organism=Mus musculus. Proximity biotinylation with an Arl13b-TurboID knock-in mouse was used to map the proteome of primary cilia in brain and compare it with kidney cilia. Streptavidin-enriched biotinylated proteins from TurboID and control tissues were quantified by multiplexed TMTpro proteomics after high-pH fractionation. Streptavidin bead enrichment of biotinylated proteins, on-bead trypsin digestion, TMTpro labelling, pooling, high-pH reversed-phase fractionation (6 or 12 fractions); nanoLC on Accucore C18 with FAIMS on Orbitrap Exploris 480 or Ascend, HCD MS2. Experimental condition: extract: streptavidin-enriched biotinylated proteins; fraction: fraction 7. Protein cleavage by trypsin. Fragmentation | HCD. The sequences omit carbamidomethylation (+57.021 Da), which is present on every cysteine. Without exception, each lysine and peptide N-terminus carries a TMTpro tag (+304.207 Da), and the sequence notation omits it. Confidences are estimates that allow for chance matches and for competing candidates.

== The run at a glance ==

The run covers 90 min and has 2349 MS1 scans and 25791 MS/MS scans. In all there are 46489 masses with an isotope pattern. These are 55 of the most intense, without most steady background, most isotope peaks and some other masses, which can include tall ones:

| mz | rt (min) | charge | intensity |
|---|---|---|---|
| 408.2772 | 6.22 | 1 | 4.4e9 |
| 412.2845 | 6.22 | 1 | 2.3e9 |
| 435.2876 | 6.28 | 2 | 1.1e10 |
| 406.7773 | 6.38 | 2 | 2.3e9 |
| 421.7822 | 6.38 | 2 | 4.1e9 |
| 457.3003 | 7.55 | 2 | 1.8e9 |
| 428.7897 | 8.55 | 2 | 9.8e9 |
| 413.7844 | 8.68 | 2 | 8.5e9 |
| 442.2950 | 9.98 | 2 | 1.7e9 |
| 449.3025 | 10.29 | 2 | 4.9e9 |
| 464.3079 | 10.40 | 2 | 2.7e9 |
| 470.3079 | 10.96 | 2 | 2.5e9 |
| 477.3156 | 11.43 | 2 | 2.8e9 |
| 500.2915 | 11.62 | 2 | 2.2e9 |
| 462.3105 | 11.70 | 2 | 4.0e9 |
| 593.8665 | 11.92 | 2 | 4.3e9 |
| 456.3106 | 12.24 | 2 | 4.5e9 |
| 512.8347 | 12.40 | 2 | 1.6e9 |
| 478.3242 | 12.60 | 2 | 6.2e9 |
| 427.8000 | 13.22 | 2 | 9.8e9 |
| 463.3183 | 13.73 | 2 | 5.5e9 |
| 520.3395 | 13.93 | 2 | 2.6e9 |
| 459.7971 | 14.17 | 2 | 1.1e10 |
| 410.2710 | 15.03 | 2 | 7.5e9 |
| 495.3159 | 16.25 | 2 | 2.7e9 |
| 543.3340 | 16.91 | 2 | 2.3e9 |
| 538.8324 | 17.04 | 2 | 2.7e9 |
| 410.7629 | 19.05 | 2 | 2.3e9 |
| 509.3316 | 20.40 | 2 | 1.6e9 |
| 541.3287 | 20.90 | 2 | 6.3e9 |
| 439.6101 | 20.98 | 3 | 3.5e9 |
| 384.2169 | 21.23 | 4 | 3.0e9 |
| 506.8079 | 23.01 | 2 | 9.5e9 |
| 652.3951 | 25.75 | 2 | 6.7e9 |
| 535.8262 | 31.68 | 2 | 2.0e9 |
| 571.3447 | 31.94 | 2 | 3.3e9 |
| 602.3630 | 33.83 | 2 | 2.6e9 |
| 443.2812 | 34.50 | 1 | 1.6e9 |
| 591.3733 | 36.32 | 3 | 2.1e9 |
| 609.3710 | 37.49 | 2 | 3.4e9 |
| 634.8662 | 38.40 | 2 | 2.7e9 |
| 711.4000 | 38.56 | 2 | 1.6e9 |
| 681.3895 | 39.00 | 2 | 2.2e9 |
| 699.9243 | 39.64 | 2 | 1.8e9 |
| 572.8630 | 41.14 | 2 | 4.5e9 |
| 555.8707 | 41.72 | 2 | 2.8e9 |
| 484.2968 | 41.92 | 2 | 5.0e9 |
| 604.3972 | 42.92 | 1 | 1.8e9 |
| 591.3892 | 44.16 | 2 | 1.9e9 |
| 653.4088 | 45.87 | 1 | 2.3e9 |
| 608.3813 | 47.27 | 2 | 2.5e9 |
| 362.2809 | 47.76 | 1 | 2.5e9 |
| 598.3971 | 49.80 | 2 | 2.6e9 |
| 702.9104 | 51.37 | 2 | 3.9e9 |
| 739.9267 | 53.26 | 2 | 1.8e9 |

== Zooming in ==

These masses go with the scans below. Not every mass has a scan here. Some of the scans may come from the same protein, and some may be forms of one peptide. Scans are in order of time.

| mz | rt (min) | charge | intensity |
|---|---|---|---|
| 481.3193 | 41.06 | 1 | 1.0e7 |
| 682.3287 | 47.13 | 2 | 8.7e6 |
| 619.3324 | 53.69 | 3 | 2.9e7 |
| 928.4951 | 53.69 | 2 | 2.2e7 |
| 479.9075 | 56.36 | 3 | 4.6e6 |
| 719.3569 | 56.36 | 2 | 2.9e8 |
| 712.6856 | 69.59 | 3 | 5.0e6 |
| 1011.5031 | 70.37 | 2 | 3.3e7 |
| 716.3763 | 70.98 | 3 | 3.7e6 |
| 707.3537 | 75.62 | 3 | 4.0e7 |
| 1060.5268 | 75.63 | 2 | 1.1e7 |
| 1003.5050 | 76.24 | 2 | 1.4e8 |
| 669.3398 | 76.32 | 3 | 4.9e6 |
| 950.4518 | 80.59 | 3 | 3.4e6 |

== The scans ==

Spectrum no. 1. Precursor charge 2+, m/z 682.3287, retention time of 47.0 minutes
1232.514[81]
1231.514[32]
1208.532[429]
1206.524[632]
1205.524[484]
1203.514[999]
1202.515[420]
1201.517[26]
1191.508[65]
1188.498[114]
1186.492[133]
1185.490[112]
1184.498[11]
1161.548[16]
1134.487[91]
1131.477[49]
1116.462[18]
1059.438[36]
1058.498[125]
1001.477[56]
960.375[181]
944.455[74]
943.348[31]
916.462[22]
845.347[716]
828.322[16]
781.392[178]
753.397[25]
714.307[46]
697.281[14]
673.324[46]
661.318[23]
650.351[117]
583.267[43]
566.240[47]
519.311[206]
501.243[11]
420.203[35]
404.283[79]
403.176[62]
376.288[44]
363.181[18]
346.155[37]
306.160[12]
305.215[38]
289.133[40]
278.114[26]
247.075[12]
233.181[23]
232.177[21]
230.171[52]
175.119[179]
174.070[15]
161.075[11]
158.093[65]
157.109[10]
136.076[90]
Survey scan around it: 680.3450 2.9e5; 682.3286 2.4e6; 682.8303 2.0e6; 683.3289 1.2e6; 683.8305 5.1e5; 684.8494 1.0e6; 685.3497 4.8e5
Peak annotations: 136.076: Imm-Y | 157.109: y1-H2O | 158.093: y1-NH3 | 175.119: y1 | 278.114: int(YGG) | 289.133: y2-NH3 | 305.215: whole tag | 306.160: y2 | 346.155: y3-NH3 | 363.181: y3 | 376.288: a1 | 403.176: y4-NH3 | 404.283: b1 | 420.203: y4 | 519.311: b2 | 566.240: y5-NH3 | 583.267: y5 | 650.351: b3 | 673.324: parent-H2O^2+ | 697.281: y6-NH3 | 714.307: y6 | 753.397: a4 | 781.392: b4 | 828.322: y7-NH3 | 845.347: y7 | 916.462: a5 | 943.348: y8-NH3 | 944.455: b5 | 960.375: y8 | 1001.477: b6 | 1058.498: b7
Call: VDMMYGGMR (prob. 99%)
Protein: Citrate synthase, mitochondrial (Cs, Q9CZU6)

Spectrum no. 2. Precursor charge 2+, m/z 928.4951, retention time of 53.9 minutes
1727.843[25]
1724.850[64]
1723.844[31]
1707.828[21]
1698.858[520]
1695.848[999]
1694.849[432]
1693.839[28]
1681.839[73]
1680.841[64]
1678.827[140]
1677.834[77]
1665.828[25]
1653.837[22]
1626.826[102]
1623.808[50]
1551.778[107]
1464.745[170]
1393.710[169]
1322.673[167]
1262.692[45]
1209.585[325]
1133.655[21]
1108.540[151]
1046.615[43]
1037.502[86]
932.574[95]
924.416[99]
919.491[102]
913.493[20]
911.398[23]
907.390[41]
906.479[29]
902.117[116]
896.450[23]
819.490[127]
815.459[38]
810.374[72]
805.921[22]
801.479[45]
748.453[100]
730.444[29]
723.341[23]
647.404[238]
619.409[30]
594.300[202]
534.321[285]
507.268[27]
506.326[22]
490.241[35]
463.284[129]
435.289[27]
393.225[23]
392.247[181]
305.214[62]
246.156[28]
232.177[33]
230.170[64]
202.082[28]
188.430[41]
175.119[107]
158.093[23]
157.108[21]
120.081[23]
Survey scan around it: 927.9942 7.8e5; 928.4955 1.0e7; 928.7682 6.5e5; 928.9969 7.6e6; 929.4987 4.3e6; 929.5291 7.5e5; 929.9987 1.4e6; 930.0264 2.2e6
Peak annotations: 120.081: Imm-F | 157.108: y1-H2O | 158.093: y1-NH3 | 175.119: y1 | 202.082: int(NS) | 246.156: y2 | 305.214: whole tag | 392.247: b1 | 393.225: y3 | 435.289: a2 | 463.284: b2 | 490.241: y4-NH3 | 506.326: a3 | 507.268: y4 | 534.321: b3 | 594.300: y5 | 619.409: a4 | 647.404: b4 | 723.341: y6 | 730.444: b5-H2O | 748.453: b5 | 801.479: b6-H2O | 810.374: y7 | 819.490: b6 | 907.390: y8-NH3 | 919.491: parent-H2O^2+ | 924.416: y8 | 932.574: b7 | 1037.502: y9 | 1046.615: b8 | 1108.540: y10 | 1133.655: b9 | 1209.585: y11 | 1262.692: b10 | 1322.673: y12 | 1393.710: y13 | 1464.745: y14
Call: SAAITALNSESNFAR (prob. 99%)
Protein: Citrate synthase, mitochondrial (Cs, Q9CZU6)

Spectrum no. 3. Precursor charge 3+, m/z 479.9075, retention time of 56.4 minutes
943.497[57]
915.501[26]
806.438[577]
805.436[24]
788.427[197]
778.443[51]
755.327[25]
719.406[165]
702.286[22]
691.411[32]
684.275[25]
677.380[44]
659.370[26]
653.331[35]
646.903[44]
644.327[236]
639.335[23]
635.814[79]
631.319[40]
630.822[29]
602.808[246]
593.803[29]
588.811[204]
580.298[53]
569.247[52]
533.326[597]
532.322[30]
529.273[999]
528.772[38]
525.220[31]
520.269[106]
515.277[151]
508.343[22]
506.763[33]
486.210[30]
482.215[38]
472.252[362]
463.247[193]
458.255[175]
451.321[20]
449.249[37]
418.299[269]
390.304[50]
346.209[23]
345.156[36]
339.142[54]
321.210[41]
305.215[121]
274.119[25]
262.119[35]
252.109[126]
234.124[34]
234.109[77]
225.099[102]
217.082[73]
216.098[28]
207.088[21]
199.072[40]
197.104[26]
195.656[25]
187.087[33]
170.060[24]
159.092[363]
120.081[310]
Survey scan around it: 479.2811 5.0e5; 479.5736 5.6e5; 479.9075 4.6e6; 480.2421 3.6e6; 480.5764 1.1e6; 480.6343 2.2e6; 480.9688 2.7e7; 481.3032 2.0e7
Peak annotations: 120.081: Imm-F | 159.092: Imm-W | 197.104: int(SH-CO) | 207.088: int(SH-H2O) | 216.098: y2-H2O | 217.082: y2-NH3 | 225.099: int(SH) | 234.109: y2 | 234.124: int(NF-CO) | 252.109: int(HN) | 262.119: int(NF) | 274.119: int(WS) | 305.215: whole tag | 339.142: int(SHN) | 390.304: a1 | 418.299: b1 | 463.247: b5-H2O^2+ | 472.252: b5^2+ | 486.210: int(SHNF) | 520.269: b6-H2O^2+ | 525.220: int(WSHN) | 529.273: b6^2+ | 533.326: b2 | 593.803: b7-H2O^2+ | 602.808: b7^2+ | 644.327: b8-H2O^2+ | 653.331: b8^2+ | 691.411: a3 | 702.286: y6-NH3 | 719.406: b3 | 778.443: a4 | 788.427: b4-H2O | 806.438: b4 | 915.501: a5 | 943.497: b5
Call: LDWSHNFTN (prob. 99%)
Protein: Citrate synthase, mitochondrial (Cs, Q9CZU6)

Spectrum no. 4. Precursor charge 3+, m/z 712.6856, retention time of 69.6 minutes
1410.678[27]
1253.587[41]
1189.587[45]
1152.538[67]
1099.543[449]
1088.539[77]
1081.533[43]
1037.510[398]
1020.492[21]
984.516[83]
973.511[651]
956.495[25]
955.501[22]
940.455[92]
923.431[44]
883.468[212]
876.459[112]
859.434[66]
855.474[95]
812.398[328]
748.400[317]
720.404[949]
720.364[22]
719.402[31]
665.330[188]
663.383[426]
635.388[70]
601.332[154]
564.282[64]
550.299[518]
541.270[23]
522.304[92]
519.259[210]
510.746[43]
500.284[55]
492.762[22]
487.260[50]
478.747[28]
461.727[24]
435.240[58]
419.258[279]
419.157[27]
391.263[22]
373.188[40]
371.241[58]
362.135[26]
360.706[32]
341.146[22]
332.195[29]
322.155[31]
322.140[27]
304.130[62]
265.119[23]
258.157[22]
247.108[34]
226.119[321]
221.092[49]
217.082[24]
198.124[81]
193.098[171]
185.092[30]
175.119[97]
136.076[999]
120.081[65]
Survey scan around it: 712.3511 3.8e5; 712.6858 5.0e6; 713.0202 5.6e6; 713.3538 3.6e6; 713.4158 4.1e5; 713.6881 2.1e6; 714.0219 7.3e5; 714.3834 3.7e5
Peak annotations: 120.081: Imm-F | 136.076: Imm-Y | 175.119: y1 | 193.098: int(GY-CO) | 198.124: int(PQ-CO) | 217.082: int(TD) | 221.092: int(GY) | 226.119: int(PQ) | 247.108: int(YT-H2O) | 258.157: y2-CH4SO | 265.119: int(YT) | 304.130: int(GYT-H2O) | 322.140: int(GYT) | 322.155: y2 | 341.146: int(DPQ) | 371.241: y3-CH4SO | 373.188: int(PQF) | 391.263: a1 | 419.258: b1 | 435.240: y3 | 461.727: y7-H2O^2+ | 487.260: y8-CH4SO^2+ | 500.284: y4-CH4SO | 510.746: y8-NH3^2+ | 519.259: y8^2+ | 522.304: a2 | 550.299: b2 | 564.282: y4 | 601.332: y5-CH4SO | 635.388: a3 | 663.383: b3 | 665.330: y5 | 720.404: b4 | 748.400: y6-CH4SO | 812.398: y6 | 855.474: a5 | 876.459: y7-CH4SO | 883.468: b5 | 923.431: y7-NH3 | 940.455: y7 | 973.511: y8-CH4SO | 984.516: b6 | 1020.492: y8-NH3 | 1037.510: y8 | 1081.533: b7-H2O | 1088.539: y9-CH4SO | 1099.543: b7 | 1152.538: y9 | 1189.587: y10-CH4SO | 1253.587: y10
Call: NMLGYTDPQFTELM[Oxidation]R (prob. 99%)
Protein: Citrate synthase, mitochondrial (Cs, Q9CZU6)

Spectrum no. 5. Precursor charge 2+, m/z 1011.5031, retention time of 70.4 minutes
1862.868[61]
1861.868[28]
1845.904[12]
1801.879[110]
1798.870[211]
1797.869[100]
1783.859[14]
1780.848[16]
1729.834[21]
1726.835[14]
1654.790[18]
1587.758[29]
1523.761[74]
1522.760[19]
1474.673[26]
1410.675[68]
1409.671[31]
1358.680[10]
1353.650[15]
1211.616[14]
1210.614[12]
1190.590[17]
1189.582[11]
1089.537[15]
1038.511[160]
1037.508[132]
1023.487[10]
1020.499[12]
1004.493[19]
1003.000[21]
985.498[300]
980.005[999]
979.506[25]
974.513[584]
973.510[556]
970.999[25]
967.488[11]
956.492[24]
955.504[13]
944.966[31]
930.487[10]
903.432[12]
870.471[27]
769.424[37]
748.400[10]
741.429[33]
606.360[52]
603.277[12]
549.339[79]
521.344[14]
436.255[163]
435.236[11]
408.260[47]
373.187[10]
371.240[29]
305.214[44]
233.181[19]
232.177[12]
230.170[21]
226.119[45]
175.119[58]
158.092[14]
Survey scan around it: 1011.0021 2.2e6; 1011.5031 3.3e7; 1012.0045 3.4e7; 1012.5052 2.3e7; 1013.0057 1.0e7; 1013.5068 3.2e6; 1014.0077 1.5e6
Relative to scan 4, the neutral mass is about 114.04 Da lighter. The peaks in common include scan 4's y1, y3 and y8. Shifted by that mass: that scan's b2 to 436.255 (b1 here), b3 to 549.339 (b2 here), b4 to 606.360 (b3 here), b5 to 769.424 (b4 here), b6 to 870.471 (b5 here).
Peak annotations: 158.092: y1-NH3 | 175.119: y1 | 305.214: whole tag | 371.240: y3-CH4SO | 373.187: int(PQF) | 408.260: a1 | 435.236: y3 | 436.255: b1 | 521.344: a2 | 549.339: b2 | 603.277: int(PQFTE) | 606.360: b3 | 741.429: a4 | 748.400: y6-CH4SO | 769.424: b4 | 870.471: b5 | 967.488: b6-H2O | 973.510: y8-CH4SO | 974.513: y8-CH4SO isotope | 979.506: parent-CH4SO^2+ | 985.498: b6 | 1037.508: y8 | 1038.511: y8 isotope | 1189.582: y10-CH4SO | 1210.614: b8 | 1211.616: b8 isotope | 1409.671: y12-CH4SO | 1522.760: y13-CH4SO | 1587.758: b11
Call: MLGYTDPQFTELM[Oxidation]R (prob. 99%)
Protein: Citrate synthase, mitochondrial (Cs, Q9CZU6)

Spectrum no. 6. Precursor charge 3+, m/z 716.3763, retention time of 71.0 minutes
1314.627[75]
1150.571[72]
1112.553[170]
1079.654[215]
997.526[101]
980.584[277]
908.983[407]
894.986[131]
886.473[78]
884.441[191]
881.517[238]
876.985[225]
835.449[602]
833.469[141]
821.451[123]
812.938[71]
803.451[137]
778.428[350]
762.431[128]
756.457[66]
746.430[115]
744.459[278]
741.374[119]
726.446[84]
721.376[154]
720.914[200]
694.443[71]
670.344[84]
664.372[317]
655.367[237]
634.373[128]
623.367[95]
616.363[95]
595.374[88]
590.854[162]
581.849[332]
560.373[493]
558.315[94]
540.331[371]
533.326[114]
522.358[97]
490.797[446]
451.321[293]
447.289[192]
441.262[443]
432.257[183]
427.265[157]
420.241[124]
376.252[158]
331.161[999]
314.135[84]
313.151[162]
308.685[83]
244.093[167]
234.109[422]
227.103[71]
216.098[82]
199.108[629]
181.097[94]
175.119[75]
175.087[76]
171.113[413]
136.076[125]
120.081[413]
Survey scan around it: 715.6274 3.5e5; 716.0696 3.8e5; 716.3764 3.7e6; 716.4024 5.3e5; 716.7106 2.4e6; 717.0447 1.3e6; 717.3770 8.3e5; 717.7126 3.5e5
Peak annotations: 120.081: Imm-F | 171.113: int(PT-CO) | 181.097: int(PT-H2O) | 199.108: int(PT) | 216.098: y2-H2O | 234.109: y2 | 313.151: y3-H2O | 314.135: y3-NH3 | 331.161: y3 | 376.252: b1 | 432.257: b6-H2O^2+ | 441.262: b6^2+ | 447.289: b2 | 490.797: b7^2+ | 540.331: b8^2+ | 560.373: b3 | 581.849: b9-H2O^2+ | 590.854: b9^2+ | 655.367: b10-H2O^2+ | 664.372: b10^2+ | 720.914: b11^2+ | 726.446: b5-H2O | 744.459: b5 | 778.428: b12^2+ | 835.449: b13^2+ | 881.517: b6 | 908.983: b14^2+ | 980.584: b7 | 1079.654: b8
Call: AALPSHVVTM[Oxidation]LDNFPTN (prob. 99%)
Protein: Citrate synthase, mitochondrial (Cs, Q9CZU6)

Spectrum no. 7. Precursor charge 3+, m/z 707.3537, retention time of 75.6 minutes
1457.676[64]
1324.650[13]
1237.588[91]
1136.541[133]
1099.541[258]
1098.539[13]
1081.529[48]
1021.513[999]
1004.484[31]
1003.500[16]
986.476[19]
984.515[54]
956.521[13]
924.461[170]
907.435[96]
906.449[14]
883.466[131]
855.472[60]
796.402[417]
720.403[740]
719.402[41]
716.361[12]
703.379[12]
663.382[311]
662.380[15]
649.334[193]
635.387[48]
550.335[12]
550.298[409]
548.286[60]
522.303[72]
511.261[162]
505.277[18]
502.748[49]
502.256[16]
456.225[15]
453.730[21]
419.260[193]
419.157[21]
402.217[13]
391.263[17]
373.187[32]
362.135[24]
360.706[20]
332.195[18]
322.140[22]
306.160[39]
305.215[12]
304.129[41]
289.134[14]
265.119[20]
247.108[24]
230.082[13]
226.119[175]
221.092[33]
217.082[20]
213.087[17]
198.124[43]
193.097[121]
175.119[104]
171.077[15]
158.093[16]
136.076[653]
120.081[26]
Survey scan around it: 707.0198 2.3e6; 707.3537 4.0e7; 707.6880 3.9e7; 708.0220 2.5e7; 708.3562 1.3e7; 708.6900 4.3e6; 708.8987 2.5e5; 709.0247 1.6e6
Relative to scan 4, this peptide measures about 16.00 Da lighter. Recurring here: scan 4's b1, b2, b3, b4, b5, b6, b7 and y1. Moved by the same mass: that scan's y2 to 306.160, y4 to 548.286, y5 to 649.334, y6 to 796.402, y7 to 924.461.
Peak annotations: 120.081: Imm-F | 136.076: Imm-Y | 158.093: y1-NH3 | 175.119: y1 | 193.097: int(GY-CO) | 198.124: int(PQ-CO) | 213.087: int(DP) | 217.082: int(TD) | 221.092: int(GY) | 226.119: int(PQ) | 247.108: int(YT-H2O) | 265.119: int(YT) | 289.134: y2-NH3 | 304.129: int(GYT-H2O) | 305.215: whole tag | 306.160: y2 | 322.140: int(GYT) | 373.187: int(PQF) | 391.263: a1 | 402.217: y3-NH3 | 419.260: b1 | 453.730: y7-H2O^2+ | 502.256: y8-H2O^2+ | 502.748: y8-NH3^2+ | 511.261: y8^2+ | 522.303: a2 | 548.286: y4 | 550.298: b2 | 635.387: a3 | 649.334: y5 | 663.382: b3 | 703.379: b4-NH3 | 716.361: int(PQFTEL) | 720.403: b4 | 796.402: y6 | 855.472: a5 | 883.466: b5 | 906.449: y7-H2O | 907.435: y7-NH3 | 924.461: y7 | 956.521: a6 | 984.515: b6 | 1003.500: y8-H2O | 1004.484: y8-NH3 | 1021.513: y8 | 1081.529: b7-H2O | 1099.541: b7 | 1136.541: y9 | 1237.588: y10 | 1324.650: b9 | 1457.676: y12
Call: NMLGYTDPQFTELMR (prob. 99%)
Protein: Citrate synthase, mitochondrial (Cs, Q9CZU6)

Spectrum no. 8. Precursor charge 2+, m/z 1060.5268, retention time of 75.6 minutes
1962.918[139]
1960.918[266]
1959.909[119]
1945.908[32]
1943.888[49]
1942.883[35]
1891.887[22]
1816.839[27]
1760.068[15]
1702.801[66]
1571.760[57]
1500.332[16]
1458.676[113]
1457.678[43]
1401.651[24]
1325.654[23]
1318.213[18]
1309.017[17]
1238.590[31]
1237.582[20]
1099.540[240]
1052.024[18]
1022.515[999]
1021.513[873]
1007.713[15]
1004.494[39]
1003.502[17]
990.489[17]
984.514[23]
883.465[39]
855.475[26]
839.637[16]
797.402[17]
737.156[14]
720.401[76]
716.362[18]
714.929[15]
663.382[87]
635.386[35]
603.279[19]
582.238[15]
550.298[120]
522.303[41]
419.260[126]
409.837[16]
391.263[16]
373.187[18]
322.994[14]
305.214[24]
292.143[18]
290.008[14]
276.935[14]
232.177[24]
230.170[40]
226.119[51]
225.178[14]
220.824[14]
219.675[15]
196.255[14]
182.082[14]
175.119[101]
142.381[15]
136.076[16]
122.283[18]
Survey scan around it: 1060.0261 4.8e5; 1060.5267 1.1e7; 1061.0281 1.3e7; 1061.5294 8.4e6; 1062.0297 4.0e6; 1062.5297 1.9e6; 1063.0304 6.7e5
The same neutral mass as scan 7, at another charge and at about the same time. Recurring here: scan 7's b4, b5, b6, b7, y1, y8, y10 and y12.
Peak annotations: 136.076: Imm-Y | 175.119: y1 | 226.119: int(PQ) | 305.214: whole tag | 373.187: int(PQF) | 391.263: a1 | 419.260: b1 | 522.303: a2 | 550.298: b2 | 603.279: int(PQFTE) | 635.386: a3 | 663.382: b3 | 716.362: int(PQFTEL) | 720.401: b4 | 855.475: a5 | 883.465: b5 | 984.514: b6 | 1003.502: y8-H2O | 1004.494: y8-NH3 | 1021.513: y8 | 1022.515: y8 isotope | 1099.540: b7 | 1237.582: y10 | 1457.678: y12
Call: NMLGYTDPQFTELMR (prob. 99%)
Protein: Citrate synthase, mitochondrial (Cs, Q9CZU6)

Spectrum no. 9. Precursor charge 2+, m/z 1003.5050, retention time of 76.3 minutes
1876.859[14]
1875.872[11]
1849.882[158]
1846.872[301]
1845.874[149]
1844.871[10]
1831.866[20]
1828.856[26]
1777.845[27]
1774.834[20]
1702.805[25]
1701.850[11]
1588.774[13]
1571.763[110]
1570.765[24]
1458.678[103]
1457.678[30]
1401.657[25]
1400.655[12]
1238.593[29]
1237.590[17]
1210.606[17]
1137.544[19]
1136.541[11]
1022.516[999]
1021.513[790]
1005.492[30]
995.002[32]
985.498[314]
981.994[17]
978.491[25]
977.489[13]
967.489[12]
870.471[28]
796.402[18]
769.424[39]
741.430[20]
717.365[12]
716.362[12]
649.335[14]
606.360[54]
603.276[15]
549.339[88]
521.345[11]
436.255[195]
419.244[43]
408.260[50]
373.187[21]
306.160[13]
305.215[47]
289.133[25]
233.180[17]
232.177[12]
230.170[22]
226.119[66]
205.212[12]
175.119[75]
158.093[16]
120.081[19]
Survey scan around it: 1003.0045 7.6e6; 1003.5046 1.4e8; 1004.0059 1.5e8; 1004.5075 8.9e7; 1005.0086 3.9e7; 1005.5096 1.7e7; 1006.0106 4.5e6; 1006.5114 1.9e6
Relative to scan 5, the neutral mass is about 16.00 Da lighter. Shared peaks include scan 5's b1, b2, b3, b4, b5, b6, b8 and y1. Moved by the same mass: scan 5's y3 to 419.244, y8 to 1021.513.
Peak annotations: 120.081: Imm-F | 158.093: y1-NH3 | 175.119: y1 | 226.119: int(PQ) | 289.133: y2-NH3 | 305.215: whole tag | 306.160: y2 | 373.187: int(PQF) | 408.260: a1 | 419.244: y3 | 436.255: b1 | 521.345: a2 | 549.339: b2 | 603.276: int(PQFTE) | 606.360: b3 | 649.335: y5 | 716.362: int(PQFTEL) | 741.430: a4 | 769.424: b4 | 796.402: y6 | 870.471: b5 | 967.489: b6-H2O | 985.498: b6 | 995.002: parent-NH3^2+ | 1021.513: y8 | 1022.516: y8 isotope | 1136.541: y9 | 1210.606: b8 | 1237.590: y10 | 1400.655: y11 | 1457.678: y12 | 1570.765: y13
Call: MLGYTDPQFTELMR (prob. 99%)
Protein: Citrate synthase, mitochondrial (Cs, Q9CZU6)

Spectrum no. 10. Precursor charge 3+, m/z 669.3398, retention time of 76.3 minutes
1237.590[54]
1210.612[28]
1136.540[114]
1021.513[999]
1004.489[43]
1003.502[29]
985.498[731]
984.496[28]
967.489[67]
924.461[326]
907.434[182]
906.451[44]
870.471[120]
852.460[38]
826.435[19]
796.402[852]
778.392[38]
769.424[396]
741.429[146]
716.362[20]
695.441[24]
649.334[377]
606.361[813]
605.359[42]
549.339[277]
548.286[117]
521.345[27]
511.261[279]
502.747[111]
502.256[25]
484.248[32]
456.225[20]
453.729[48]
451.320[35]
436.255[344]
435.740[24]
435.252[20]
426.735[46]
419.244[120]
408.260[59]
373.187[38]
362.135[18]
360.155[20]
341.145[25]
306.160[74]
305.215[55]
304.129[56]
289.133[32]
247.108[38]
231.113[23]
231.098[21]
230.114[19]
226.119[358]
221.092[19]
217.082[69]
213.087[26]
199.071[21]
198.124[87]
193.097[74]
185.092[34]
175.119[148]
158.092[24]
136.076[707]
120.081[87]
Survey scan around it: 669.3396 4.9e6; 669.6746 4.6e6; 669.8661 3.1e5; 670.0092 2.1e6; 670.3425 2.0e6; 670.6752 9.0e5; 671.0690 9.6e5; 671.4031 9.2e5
The same neutral mass as scan 9, in a different charge state and at about the same time. Shared peaks include that scan's y1, y2, y3, y5, y6, y8, y9 and y10.
Peak annotations: 120.081: Imm-F | 136.076: Imm-Y | 158.092: y1-NH3 | 175.119: y1 | 185.092: int(DP-CO) | 193.097: int(GY-CO) | 198.124: int(PQ-CO) | 199.071: int(TD-H2O) | 213.087: int(DP) | 217.082: int(TD) | 221.092: int(GY) | 226.119: int(PQ) | 231.098: int(TE) | 289.133: y2-NH3 | 305.215: whole tag | 306.160: y2 | 341.145: int(DPQ) | 373.187: int(PQF) | 408.260: a1 | 419.244: y3 | 436.255: b1 | 453.729: y7-H2O^2+ | 502.256: y8-H2O^2+ | 502.747: y8-NH3^2+ | 511.261: y8^2+ | 521.345: a2 | 548.286: y4 | 549.339: b2 | 606.361: b3 | 649.334: y5 | 716.362: int(PQFTEL) | 741.429: a4 | 769.424: b4 | 778.392: y6-H2O | 796.402: y6 | 852.460: b5-H2O | 870.471: b5 | 906.451: y7-H2O | 907.434: y7-NH3 | 924.461: y7 | 967.489: b6-H2O | 985.498: b6 | 1003.502: y8-H2O | 1004.489: y8-NH3 | 1021.513: y8 | 1136.540: y9 | 1210.612: b8 | 1237.590: y10
Call: MLGYTDPQFTELMR (prob. 99%)
Protein: Citrate synthase, mitochondrial (Cs, Q9CZU6)

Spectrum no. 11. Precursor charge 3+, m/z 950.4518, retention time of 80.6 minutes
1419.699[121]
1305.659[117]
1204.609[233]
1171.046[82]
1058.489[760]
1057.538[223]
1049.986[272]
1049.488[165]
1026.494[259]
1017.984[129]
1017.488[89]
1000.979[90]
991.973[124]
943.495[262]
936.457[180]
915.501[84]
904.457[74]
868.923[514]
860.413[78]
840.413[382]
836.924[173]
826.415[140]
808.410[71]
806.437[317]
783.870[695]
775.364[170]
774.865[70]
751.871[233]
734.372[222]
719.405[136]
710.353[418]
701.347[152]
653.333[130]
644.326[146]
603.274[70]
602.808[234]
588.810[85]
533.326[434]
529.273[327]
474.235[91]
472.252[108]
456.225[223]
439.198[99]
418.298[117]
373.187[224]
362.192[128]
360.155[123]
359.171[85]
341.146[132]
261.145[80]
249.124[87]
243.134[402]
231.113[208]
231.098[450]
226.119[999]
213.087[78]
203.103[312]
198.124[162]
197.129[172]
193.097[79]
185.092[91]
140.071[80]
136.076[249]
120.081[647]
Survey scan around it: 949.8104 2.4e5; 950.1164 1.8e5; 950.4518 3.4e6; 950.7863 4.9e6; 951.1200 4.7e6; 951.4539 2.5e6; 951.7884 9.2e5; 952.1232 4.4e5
Compared with scan 3, this peptide measures about 1411.63 Da heavier. Shared peaks include scan 3's b2, b3, b4, b5, b5^2+, b6^2+, b7^2+ and b8^2+.
Peak annotations: 120.081: Imm-F | 136.076: Imm-Y | 185.092: int(DP-CO) | 198.124: int(PQ-CO) | 203.103: int(TE-CO) | 213.087: int(DP) | 226.119: int(PQ) | 231.098: int(TE) | 231.113: int(FT-H2O) | 243.134: y2-H2O | 249.124: int(FT) | 261.145: y2 | 341.146: int(DPQ) | 362.192: y3 | 373.187: int(PQF) | 418.298: b1 | 472.252: b5^2+ | 474.235: int(PQFT) | 529.273: b6^2+ | 533.326: b2 | 602.808: b7^2+ | 603.274: int(PQFTE) | 644.326: b8-H2O^2+ | 653.333: b8^2+ | 701.347: b9-H2O^2+ | 710.353: b9^2+ | 719.405: b3 | 734.372: y6 | 774.865: b10-H2O^2+ | 775.364: b10-NH3^2+ | 783.870: b10^2+ | 806.437: b4 | 840.413: b11^2+ | 860.413: b12-NH3^2+ | 868.923: b12^2+ | 915.501: a5 | 943.495: b5 | 991.973: b14-H2O^2+ | 1000.979: b14^2+ | 1049.488: b15-H2O^2+ | 1049.986: b15-NH3^2+ | 1057.538: b6 | 1058.489: b15^2+ | 1171.046: b17^2+ | 1204.609: b7 | 1305.659: b8 | 1419.699: b9
Call: LDWSHNFTNM[Oxidation]LGYTDPQFTEL (prob. 99%)
Protein: Citrate synthase, mitochondrial (Cs, Q9CZU6)

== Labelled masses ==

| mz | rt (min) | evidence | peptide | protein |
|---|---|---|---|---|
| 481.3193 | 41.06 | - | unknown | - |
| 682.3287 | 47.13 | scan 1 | VDMMYGGMR | Cs |
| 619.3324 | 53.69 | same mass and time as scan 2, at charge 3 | SAAITALNSESNFAR | Cs |
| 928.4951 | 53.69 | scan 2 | SAAITALNSESNFAR | Cs |
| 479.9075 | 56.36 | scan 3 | LDWSHNFTN | Cs |
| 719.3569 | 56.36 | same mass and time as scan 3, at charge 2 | LDWSHNFTN | Cs |
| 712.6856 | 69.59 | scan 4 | NMLGYTDPQFTELM[Oxidation]R | Cs |
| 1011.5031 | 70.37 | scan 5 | MLGYTDPQFTELM[Oxidation]R | Cs |
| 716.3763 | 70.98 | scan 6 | AALPSHVVTM[Oxidation]LDNFPTN | Cs |
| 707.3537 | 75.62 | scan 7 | NMLGYTDPQFTELMR | Cs |
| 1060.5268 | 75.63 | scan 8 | NMLGYTDPQFTELMR | Cs |
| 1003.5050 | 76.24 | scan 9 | MLGYTDPQFTELMR | Cs |
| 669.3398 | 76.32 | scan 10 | MLGYTDPQFTELMR | Cs |
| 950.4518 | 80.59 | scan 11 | LDWSHNFTNM[Oxidation]LGYTDPQFTEL | Cs |

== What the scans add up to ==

- Scans 1, 2, 3, 4, 5, 6, 7, 8, 9, 10 and 11: 7 peptides of Citrate synthase, mitochondrial (Cs, Q9CZU6). These scans cover residues 65-73, 145-161, 169-183 and 234-256 of its 464 residues.